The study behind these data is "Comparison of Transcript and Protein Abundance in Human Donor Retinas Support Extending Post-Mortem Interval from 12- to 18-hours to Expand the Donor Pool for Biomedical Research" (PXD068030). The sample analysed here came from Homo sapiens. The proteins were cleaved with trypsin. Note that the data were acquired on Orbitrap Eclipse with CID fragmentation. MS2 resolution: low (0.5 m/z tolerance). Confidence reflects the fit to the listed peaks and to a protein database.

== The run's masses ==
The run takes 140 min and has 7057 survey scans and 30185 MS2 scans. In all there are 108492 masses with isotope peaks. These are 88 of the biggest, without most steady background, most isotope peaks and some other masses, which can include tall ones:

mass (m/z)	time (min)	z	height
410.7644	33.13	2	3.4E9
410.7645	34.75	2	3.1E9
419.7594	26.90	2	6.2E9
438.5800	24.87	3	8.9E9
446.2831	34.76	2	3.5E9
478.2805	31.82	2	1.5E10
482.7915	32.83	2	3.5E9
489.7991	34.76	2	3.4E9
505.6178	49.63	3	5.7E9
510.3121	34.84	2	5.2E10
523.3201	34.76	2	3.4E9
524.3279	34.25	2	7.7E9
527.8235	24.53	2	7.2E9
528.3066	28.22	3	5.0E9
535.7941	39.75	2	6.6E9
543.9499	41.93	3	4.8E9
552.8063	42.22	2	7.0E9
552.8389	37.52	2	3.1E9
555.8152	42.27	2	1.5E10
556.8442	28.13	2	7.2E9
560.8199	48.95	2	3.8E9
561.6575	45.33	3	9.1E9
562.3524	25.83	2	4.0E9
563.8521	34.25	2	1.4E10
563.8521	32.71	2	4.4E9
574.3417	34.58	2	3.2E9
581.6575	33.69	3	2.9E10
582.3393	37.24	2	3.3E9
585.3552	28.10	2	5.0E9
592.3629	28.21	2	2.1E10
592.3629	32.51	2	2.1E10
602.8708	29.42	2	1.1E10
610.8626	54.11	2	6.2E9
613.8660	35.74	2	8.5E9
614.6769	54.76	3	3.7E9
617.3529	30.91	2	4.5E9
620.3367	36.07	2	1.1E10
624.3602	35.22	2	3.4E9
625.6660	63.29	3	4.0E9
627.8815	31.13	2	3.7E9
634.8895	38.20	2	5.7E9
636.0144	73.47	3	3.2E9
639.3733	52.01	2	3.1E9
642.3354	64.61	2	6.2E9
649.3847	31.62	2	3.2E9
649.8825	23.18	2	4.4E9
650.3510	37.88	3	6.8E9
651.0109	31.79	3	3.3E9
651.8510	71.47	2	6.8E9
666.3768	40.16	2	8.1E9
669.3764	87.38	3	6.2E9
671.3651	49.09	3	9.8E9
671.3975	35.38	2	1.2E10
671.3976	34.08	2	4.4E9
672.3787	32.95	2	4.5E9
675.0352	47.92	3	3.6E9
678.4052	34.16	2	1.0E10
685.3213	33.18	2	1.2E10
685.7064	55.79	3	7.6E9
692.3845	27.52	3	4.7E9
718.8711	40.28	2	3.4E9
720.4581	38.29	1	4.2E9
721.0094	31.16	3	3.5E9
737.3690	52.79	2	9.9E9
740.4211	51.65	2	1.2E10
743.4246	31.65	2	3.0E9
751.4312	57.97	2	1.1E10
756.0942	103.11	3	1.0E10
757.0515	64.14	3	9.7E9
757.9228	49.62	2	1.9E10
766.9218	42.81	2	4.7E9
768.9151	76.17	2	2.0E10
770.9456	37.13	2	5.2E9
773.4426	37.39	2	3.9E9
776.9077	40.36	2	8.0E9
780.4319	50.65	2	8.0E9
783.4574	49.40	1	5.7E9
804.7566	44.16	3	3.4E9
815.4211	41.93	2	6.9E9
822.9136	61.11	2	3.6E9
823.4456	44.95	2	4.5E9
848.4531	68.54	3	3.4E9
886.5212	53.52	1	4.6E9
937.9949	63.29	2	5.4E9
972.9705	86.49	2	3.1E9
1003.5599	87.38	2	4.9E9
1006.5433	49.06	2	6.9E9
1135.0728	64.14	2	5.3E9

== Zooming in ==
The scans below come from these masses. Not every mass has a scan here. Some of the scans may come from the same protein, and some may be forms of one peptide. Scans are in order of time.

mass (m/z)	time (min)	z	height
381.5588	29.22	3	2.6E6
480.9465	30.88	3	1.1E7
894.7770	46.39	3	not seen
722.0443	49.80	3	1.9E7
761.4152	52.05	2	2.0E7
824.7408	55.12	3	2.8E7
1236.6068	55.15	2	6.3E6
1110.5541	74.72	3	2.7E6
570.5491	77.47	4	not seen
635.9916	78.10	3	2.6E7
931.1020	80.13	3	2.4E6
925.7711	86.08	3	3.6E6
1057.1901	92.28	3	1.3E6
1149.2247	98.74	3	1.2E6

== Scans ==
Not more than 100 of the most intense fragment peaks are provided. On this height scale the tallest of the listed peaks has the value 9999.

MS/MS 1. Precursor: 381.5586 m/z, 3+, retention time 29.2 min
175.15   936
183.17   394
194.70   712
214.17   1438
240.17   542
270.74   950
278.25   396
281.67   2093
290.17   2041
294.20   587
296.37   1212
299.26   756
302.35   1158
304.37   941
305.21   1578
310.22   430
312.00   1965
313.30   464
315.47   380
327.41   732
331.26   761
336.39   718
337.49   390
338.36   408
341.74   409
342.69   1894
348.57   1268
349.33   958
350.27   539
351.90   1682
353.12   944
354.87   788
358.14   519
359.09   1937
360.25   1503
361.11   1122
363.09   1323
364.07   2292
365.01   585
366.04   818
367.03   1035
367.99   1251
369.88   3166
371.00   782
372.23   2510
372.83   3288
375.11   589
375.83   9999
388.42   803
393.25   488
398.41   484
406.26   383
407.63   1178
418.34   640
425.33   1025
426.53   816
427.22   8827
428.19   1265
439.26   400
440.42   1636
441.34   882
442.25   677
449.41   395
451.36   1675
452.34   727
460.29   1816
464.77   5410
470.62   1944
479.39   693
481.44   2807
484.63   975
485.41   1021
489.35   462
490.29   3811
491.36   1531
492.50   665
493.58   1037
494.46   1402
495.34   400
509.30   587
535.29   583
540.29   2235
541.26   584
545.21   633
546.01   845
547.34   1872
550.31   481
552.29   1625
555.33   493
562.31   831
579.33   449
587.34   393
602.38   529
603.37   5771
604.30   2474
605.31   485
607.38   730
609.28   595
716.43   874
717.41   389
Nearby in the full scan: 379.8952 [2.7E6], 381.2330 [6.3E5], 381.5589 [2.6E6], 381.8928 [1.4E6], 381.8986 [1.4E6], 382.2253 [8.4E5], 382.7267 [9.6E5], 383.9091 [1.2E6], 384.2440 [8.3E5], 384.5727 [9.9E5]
Candidate: (+304.21)-ANLLHDR
Estimated confidence: 0.99
Ions assigned:
175.15,y1
290.17,y2
427.22,y3
540.29,y4
270.74,y4++
490.29,b2
603.37,b3
716.43,b4
375.83,prec-H2O+++
428.19,y3 M+1
491.36,b2 M+1
541.26,y4 M+1
604.30,b3 M+1
717.41,b4 M+1

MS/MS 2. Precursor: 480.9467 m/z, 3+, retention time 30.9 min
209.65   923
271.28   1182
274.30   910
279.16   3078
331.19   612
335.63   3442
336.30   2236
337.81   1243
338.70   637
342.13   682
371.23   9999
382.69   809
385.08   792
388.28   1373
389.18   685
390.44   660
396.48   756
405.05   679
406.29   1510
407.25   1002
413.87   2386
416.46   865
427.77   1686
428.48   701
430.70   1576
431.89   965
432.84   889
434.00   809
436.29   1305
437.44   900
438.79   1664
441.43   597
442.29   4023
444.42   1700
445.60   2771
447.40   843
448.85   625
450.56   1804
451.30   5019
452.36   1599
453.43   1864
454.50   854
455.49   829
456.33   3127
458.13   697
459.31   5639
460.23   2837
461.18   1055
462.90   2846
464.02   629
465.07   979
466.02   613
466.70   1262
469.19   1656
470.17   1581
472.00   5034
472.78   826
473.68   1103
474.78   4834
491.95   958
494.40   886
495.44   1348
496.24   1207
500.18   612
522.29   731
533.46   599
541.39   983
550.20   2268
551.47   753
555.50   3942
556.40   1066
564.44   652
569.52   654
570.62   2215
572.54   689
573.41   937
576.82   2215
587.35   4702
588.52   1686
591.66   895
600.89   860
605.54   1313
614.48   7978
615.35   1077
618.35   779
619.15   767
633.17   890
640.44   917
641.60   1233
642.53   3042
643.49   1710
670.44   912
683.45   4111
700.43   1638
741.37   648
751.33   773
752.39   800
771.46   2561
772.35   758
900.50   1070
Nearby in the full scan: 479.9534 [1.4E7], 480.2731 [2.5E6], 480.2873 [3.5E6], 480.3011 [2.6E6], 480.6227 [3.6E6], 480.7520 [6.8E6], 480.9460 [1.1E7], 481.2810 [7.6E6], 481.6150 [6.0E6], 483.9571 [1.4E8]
Candidate: (+304.21)-HVEALQQVGR
Estimated confidence: 0.99
Ions assigned:
331.19,y3
459.31,y4
587.35,y5
700.43,y6
771.46,y7
900.50,y8
442.29,b1
541.39,b2
271.28,b2++
670.44,b3
335.63,b3++
741.37,b4
371.23,b4++
427.77,b5++
605.54,b8++
642.53,a3
588.52,y5 M+1
772.35,y7 M+1

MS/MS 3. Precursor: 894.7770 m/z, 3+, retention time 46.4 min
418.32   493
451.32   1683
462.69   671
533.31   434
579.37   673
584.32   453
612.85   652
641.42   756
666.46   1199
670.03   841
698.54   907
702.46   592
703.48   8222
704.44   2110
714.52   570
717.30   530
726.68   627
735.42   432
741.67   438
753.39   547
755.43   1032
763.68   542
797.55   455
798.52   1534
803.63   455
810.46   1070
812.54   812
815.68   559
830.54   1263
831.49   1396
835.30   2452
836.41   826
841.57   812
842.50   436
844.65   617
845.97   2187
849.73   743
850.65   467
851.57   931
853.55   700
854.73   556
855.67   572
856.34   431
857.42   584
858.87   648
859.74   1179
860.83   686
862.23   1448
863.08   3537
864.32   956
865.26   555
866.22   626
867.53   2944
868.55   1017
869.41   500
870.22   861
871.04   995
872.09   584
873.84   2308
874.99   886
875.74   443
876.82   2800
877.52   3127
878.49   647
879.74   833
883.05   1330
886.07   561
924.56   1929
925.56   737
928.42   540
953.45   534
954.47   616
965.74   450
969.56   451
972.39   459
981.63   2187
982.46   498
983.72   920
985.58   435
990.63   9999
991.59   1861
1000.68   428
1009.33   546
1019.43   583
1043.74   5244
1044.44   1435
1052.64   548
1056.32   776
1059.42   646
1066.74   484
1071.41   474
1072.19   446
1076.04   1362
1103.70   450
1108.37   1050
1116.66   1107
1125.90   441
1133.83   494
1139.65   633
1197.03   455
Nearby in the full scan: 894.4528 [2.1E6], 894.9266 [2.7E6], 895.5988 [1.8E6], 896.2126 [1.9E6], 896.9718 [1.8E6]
Candidate: (+304.21)-IN(+0.98)GIPSGDGGGGGGGGN(+0.98)GAGGGSSQK(+304.21)
Estimated confidence: 0.90
Ions assigned:
451.32,y1
579.37,y2
666.46,y3
753.39,y4
810.46,y5
867.53,y6
924.56,y7
1052.64,y9
670.03,y13++
698.54,y14++
755.43,y16++
812.54,y18++
870.22,y19++
990.63,y22++
418.32,b1
533.31,b2
703.48,b4
981.63,y22-H2O++
871.04,b19-H2O++
1043.74,b24-H2O++
1116.66,b9 or b25++
704.44,b4 M+1
868.55,y6 M+1
925.56,y7 M+1

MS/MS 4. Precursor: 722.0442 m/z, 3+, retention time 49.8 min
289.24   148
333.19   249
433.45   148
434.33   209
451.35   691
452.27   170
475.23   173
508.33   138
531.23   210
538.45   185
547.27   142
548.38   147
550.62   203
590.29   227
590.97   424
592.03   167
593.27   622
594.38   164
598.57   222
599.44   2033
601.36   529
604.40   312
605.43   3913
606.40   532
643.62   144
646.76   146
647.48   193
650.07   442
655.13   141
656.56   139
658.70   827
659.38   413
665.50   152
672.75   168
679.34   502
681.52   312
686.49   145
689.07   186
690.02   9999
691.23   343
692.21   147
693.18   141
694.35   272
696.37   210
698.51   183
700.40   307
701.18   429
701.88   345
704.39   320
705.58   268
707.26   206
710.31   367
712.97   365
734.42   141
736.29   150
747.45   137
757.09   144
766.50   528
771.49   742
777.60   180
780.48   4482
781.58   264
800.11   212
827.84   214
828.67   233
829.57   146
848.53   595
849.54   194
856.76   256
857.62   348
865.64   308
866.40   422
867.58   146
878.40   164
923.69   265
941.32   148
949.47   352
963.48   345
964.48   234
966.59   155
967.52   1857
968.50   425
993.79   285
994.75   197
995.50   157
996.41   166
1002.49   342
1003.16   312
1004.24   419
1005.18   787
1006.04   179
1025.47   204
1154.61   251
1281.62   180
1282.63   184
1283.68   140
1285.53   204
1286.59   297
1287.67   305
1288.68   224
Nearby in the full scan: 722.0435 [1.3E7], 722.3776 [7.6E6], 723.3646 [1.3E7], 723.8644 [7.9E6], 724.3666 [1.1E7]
Candidate: (+304.21)-ELGDFTPHDNEPGK(+304.21)
Estimated confidence: 0.99
Ions assigned:
451.35,y1
605.43,y3
963.48,y6
599.44,y8++
604.40,b3
866.40,b5
967.52,b6
601.36,b8++
658.70,b9++
780.48,b11++
452.27,y1 M+1
606.40,y3 M+1
867.58,b5 M+1
964.48,y6 M+1
968.50,b6 M+1

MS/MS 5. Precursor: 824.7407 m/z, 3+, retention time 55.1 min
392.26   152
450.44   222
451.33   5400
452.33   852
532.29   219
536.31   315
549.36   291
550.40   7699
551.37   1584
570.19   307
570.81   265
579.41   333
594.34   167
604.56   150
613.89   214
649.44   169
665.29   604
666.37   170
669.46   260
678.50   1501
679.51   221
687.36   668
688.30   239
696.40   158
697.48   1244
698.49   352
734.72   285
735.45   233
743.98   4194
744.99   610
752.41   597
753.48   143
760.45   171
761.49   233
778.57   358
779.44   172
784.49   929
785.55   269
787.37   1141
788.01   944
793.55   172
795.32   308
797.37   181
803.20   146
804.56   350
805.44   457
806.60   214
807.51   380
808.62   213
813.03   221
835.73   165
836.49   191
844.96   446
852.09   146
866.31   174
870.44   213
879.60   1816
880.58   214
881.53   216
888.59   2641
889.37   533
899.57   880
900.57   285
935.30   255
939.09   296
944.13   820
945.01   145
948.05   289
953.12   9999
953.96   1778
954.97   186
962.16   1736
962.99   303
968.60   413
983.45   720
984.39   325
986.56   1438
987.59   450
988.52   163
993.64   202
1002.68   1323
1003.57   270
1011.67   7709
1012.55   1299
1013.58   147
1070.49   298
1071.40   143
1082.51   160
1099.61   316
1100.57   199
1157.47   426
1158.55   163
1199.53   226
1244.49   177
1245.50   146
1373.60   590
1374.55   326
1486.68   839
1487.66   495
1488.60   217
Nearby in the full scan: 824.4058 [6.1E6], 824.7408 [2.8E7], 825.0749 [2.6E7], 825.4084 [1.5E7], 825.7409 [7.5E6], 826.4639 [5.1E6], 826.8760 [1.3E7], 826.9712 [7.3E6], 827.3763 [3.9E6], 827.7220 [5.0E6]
Candidate: (+304.21)-SSDASAC(+57.02)SSSEISDSFVK(+304.21)
Estimated confidence: 0.99
Ions assigned:
451.33,y1
550.40,y2
697.48,y3
784.49,y4
899.57,y5
986.56,y6
1099.61,y7
392.26,b1
594.34,b3
665.29,b4
752.41,b5
983.45,b7
1070.49,b8
1157.47,b9
579.41,b9++
1373.60,b11
687.36,b11++
1486.68,b12
743.98,b12++
787.37,b13++
844.96,b14++
888.59,b15++
962.16,b16++
1011.67,b17++
881.53,y5-H2O
968.60,y6-H2O
805.44,b6-H2O
678.50,b11-H2O++
879.60,b15-H2O++
953.12,b16-H2O++
1002.68,b17-H2O++
452.33,y1 M+1
551.37,y2 M+1
666.37,b4 M+1
698.49,y3 M+1
753.48,b5 M+1
785.55,y4 M+1
806.60,b6-H2O M+1
900.57,y5 M+1
984.39,b7 M+1
987.59,y6 M+1
1071.40,b8 M+1
1100.57,y7 M+1
1158.55,b9 M+1
1374.55,b11 M+1
1487.66,b12 M+1

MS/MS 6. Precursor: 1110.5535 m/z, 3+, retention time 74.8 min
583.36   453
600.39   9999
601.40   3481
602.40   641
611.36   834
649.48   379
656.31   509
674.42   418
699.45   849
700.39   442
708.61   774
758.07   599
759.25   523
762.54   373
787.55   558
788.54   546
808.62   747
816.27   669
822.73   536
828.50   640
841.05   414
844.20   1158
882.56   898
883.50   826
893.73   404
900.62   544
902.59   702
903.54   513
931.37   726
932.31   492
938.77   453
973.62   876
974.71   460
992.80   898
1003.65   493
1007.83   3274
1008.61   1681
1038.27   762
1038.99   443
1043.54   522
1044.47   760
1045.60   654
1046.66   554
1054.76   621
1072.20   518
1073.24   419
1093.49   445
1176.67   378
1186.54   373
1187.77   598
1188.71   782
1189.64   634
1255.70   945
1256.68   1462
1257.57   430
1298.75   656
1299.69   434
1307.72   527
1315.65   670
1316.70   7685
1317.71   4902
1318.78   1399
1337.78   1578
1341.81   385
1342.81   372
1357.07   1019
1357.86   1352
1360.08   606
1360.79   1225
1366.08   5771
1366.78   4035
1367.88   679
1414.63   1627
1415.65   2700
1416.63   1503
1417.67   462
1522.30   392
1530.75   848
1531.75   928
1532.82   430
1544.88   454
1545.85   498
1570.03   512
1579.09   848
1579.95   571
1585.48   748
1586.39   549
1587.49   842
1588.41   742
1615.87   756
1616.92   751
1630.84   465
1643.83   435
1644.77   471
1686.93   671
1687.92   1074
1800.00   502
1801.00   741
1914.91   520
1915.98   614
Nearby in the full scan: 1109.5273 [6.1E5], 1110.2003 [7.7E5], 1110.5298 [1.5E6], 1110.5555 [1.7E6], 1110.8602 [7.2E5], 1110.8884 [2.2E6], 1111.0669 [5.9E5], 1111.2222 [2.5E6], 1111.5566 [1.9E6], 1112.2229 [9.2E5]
Candidate: (+304.21)-LQQLDAQSQPMAALDC(+57.02)PDSQEVPNTLR
Estimated confidence: 0.99
Ions assigned:
600.39,y5
699.45,y6
828.50,y7
1043.54,y9
1255.70,y11
1415.65,y12
1530.75,y13
1643.83,y14
1007.83,y18++
674.42,b3
787.55,b4
902.59,b5
973.62,b6
1188.71,b8
1544.88,b11
1615.87,b12
1686.93,b13
844.20,b13++
1800.00,b14
900.62,b14++
1366.08,b22++
1414.63,b23++
583.36,y5-NH3
1298.75,b9-H2O
601.40,y5 M+1
700.39,y6 M+1
903.54,b5 M+1
974.71,b6 M+1
1189.64,b8 M+1
1416.63,y12 M+1
1531.75,y13 M+1
1545.85,b11 M+1
1616.92,b12 M+1
1644.77,y14 M+1

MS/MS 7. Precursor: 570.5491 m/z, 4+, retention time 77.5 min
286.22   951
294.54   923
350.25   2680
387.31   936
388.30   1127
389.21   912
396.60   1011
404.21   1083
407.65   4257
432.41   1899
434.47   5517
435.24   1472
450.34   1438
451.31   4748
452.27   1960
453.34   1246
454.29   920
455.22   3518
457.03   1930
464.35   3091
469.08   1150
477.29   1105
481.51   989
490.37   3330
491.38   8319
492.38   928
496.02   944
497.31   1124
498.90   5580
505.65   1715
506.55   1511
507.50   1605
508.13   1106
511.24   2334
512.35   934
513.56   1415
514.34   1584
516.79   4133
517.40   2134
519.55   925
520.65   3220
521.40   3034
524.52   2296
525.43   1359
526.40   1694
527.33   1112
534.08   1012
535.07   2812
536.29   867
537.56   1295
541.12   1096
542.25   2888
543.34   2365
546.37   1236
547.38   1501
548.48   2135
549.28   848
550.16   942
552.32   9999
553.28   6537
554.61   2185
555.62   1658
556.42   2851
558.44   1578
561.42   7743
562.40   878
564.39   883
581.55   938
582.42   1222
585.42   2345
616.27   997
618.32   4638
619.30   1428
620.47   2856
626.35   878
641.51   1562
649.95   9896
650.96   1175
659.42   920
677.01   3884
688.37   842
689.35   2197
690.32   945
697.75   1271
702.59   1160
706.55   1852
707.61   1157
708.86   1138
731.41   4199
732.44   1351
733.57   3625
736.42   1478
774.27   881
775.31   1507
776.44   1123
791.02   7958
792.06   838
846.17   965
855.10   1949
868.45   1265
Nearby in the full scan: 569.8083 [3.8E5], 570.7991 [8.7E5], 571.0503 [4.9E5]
Candidate: (+304.21)-EHQDLLEEIHLWQER
Estimated confidence: 0.99
Ions assigned:
618.32,y4
731.41,y5
868.45,y6
491.38,y7++
620.47,y9++
677.01,y10++
733.57,y11++
791.02,y12++
855.10,y13++
434.47,b1
407.65,b4++
464.35,b5++
585.42,b7++
649.95,b8++
706.55,b9++
619.30,y4 M+1
732.44,y5 M+1

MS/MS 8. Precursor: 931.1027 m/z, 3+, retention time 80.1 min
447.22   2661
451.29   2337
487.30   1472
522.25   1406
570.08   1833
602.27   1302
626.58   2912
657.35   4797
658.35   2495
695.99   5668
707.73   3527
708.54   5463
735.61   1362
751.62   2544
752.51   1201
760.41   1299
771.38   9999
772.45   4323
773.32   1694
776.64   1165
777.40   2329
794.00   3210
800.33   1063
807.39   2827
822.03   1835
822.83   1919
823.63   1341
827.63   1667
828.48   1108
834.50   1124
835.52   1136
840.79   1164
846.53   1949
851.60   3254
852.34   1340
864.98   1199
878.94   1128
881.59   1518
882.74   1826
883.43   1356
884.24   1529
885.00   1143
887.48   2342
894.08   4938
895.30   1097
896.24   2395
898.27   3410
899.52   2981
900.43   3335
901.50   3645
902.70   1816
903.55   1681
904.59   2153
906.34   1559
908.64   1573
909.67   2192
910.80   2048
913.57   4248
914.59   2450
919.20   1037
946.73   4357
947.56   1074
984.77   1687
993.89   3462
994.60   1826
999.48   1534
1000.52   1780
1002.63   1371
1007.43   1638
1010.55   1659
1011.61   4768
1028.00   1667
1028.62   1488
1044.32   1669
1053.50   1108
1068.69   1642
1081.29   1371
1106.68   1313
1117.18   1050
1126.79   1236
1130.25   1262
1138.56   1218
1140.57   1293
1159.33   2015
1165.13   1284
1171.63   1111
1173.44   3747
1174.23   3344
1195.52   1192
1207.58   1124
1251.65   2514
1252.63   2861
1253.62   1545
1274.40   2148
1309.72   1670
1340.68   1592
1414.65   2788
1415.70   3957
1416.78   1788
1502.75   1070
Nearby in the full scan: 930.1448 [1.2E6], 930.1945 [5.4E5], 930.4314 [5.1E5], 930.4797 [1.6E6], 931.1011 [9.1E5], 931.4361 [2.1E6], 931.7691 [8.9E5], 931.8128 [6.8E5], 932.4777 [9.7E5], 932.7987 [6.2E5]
Candidate: (+304.21)-VLM(+15.99)EDDDLYSC(+57.02)MVENPISQGR
Estimated confidence: 0.90
Ions assigned:
447.22,y4
657.35,y6
771.38,y7
900.43,y8
999.48,y9
827.63,y14++
1251.65,b8
1414.65,b9
751.62,b10++
946.73,b13++
1173.44,b17++
883.43,y8-NH3
658.35,y6 M+1
772.45,y7 M+1

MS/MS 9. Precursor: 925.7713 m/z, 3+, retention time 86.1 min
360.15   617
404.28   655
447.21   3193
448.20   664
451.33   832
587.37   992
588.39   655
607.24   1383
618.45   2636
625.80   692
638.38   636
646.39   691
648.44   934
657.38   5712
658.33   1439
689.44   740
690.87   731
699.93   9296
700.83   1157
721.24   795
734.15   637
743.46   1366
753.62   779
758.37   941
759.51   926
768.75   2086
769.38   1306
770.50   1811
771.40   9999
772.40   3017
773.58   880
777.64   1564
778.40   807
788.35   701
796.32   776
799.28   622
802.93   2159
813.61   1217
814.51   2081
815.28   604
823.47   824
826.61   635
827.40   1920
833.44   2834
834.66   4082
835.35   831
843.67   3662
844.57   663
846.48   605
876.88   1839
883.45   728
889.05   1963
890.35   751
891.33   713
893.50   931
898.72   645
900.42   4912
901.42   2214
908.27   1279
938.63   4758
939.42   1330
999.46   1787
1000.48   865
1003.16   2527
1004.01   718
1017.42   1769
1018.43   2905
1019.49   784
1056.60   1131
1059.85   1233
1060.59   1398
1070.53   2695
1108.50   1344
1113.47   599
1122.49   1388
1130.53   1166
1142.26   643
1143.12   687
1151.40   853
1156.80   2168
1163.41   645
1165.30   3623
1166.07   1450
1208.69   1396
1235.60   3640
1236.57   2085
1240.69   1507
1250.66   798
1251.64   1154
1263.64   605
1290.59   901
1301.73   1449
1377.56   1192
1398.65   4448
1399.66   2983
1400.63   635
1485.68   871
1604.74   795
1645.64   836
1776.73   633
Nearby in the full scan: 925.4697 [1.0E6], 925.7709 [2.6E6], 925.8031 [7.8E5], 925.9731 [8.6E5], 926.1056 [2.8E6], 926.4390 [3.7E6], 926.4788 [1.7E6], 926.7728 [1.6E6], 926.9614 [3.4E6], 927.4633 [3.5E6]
Relative to scan 8, the neutral mass is about 15.99 Da lighter. Recurring here: scan 8's y4, y6, y7, y8, y9 and y14++. Moved by the same mass, divided by the ion's charge: that scan's b8 to 1235.60, b9 to 1398.65, b10++ to 743.46, b13++ to 938.63, b17++ to 1165.30.
Candidate: (+304.21)-VLMEDDDLYSC(+57.02)MVENPISQGR
Estimated confidence: 0.99
Ions assigned:
360.15,y3
447.21,y4
657.38,y6
771.40,y7
900.42,y8
999.46,y9
1130.53,y10
1290.59,y11
1377.56,y12
689.44,y12++
827.40,y14++
404.28,b1
648.44,b3
1122.49,b7
1235.60,b8
618.45,b8++
1398.65,b9
699.93,b9++
1485.68,b10
743.46,b10++
1645.64,b11
823.47,b11++
1776.73,b12
889.05,b12++
938.63,b13++
1003.16,b14++
1059.85,b15++
1108.50,b16++
1165.30,b17++
1208.69,b18++
883.45,y8-NH3
1113.47,y10-NH3
814.51,b11-H2O++
1263.64,b19-H2O++
448.20,y4 M+1
658.33,y6 M+1
772.40,y7 M+1
901.42,y8 M+1
1000.48,y9 M+1
1236.57,b8 M+1
1399.66,b9 M+1

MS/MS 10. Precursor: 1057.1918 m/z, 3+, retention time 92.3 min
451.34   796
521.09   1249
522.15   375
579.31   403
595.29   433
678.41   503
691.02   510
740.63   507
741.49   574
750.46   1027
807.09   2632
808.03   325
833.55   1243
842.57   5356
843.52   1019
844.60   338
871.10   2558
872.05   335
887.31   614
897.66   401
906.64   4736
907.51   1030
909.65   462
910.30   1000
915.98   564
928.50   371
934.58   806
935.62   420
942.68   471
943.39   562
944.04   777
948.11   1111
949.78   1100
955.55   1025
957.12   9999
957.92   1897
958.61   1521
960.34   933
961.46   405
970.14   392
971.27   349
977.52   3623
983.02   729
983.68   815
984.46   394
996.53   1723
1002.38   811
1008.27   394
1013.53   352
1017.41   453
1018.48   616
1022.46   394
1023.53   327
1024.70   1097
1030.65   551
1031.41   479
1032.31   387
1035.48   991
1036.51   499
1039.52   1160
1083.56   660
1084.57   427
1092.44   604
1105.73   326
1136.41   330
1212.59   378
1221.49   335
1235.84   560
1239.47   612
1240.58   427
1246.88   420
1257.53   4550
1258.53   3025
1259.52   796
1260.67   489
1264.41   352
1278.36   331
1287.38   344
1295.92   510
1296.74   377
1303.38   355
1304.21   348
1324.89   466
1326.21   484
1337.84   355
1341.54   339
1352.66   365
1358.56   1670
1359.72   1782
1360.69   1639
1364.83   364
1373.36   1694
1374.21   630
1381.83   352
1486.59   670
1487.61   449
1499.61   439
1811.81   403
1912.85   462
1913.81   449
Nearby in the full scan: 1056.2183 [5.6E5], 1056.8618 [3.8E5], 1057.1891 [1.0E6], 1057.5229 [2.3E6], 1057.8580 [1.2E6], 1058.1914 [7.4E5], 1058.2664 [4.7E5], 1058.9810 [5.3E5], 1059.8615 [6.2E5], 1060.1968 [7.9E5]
Candidate: (+304.21)-YNFLLQEDGDLAGATPEAPAAAATATTGE
Estimated confidence: 0.90
Ions assigned:
579.31,y6
960.34,y11
1257.53,y14
1358.56,y15
1486.59,y17
842.57,b4
955.55,b5
1083.56,b6
1212.59,b7
1499.61,b10
750.46,b10++
807.09,b11++
871.10,b13++
1811.81,b14
906.64,b14++
1912.85,b15
957.12,b15++
1105.73,b18++
1013.53,y12-H2O
948.11,b15-H2O++
996.53,b16-H2O++
1373.36,b25-H2O++
843.52,b4 M+1
961.46,y11 M+1
1084.57,b6 M+1
1258.53,y14 M+1
1359.72,y15 M+1
1487.61,y17 M+1
1913.81,b15 M+1

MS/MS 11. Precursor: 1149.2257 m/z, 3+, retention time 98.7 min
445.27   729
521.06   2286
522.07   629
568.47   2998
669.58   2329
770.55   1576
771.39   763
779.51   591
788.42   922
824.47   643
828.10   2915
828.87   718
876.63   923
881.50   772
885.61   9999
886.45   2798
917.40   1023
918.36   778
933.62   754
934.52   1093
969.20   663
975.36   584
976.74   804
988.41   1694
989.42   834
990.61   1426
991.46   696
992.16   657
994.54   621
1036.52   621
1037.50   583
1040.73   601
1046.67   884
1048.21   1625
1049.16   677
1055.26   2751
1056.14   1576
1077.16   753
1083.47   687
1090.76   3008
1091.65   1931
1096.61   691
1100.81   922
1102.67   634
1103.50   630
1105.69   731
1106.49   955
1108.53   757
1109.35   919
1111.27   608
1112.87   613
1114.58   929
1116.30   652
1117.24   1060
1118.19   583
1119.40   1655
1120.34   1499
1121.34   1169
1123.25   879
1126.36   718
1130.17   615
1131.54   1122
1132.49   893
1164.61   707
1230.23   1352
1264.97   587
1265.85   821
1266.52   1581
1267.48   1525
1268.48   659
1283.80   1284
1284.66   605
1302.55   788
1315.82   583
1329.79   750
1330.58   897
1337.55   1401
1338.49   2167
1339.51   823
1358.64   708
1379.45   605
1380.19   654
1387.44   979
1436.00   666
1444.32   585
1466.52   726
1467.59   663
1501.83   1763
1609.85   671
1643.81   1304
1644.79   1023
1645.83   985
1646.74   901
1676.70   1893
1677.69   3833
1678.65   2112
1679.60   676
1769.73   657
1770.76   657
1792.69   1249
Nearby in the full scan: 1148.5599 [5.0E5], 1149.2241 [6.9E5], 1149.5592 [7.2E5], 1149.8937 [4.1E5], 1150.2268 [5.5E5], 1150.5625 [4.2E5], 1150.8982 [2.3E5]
Candidate: (+304.21)-SK(+304.21)PVDSDSDDDPLEAFMAEVEDQAAR
Estimated confidence: 0.99
Ions assigned:
445.27,y4
788.42,y7
917.40,y8
988.41,y9
1119.40,y10
1266.52,y11
1337.55,y12
1466.52,y13
1676.70,y15
824.47,b2
568.47,b5++
770.55,b9++
828.10,b10++
1769.73,b11
885.61,b11++
990.61,b13++
1090.76,b15++
1264.97,b18++
1329.79,b19++
1302.55,y24-H2O++
669.58,b7++ or y12++
1055.26,b14++ or y19++
989.42,y9 M+1
1267.48,y11 M+1
1467.59,y13 M+1
1770.76,b11 M+1

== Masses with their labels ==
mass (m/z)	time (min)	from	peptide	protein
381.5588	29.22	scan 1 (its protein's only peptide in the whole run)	(+304.21)-ANLLHDR	EFR3A (rests on one peptide)
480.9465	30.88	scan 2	(+304.21)-HVEALQQVGR	SPTBN5
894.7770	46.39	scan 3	(+304.21)-IN(+0.98)GIPSGDGGGGGGGGN(+0.98)GAGGGSSQK(+304.21)	MTMR10
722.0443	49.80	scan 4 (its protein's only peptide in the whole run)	(+304.21)-ELGDFTPHDNEPGK(+304.21)	PAXBP1 (rests on one peptide)
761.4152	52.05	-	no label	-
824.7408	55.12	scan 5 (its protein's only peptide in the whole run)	(+304.21)-SSDASAC(+57.02)SSSEISDSFVK(+304.21)	PRKACB (rests on one peptide)
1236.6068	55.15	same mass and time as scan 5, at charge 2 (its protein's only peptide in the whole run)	(+304.21)-SSDASAC(+57.02)SSSEISDSFVK(+304.21)	PRKACB (rests on one peptide)
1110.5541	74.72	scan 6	(+304.21)-LQQLDAQSQPMAALDC(+57.02)PDSQEVPNTLR	SPTBN5
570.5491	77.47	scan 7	(+304.21)-EHQDLLEEIHLWQER	SPTBN5
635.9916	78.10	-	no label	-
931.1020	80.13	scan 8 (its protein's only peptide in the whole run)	(+304.21)-VLM(+15.99)EDDDLYSC(+57.02)MVENPISQGR	HEPACAM (rests on one peptide)
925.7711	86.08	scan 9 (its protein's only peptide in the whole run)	(+304.21)-VLMEDDDLYSC(+57.02)MVENPISQGR	HEPACAM (rests on one peptide)
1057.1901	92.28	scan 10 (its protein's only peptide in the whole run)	(+304.21)-YNFLLQEDGDLAGATPEAPAAAATATTGE	ZC3H7B (rests on one peptide)
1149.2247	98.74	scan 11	(+304.21)-SK(+304.21)PVDSDSDDDPLEAFMAEVEDQAAR	DDX42

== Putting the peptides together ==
- Scans 2, 6 and 7: 3 peptides of Spectrin beta chain, non-erythrocytic 5 (SPTBN5, Q9NRC6). These scans cover residues 1143-1184 and 1368-1377 of its 3674 residues.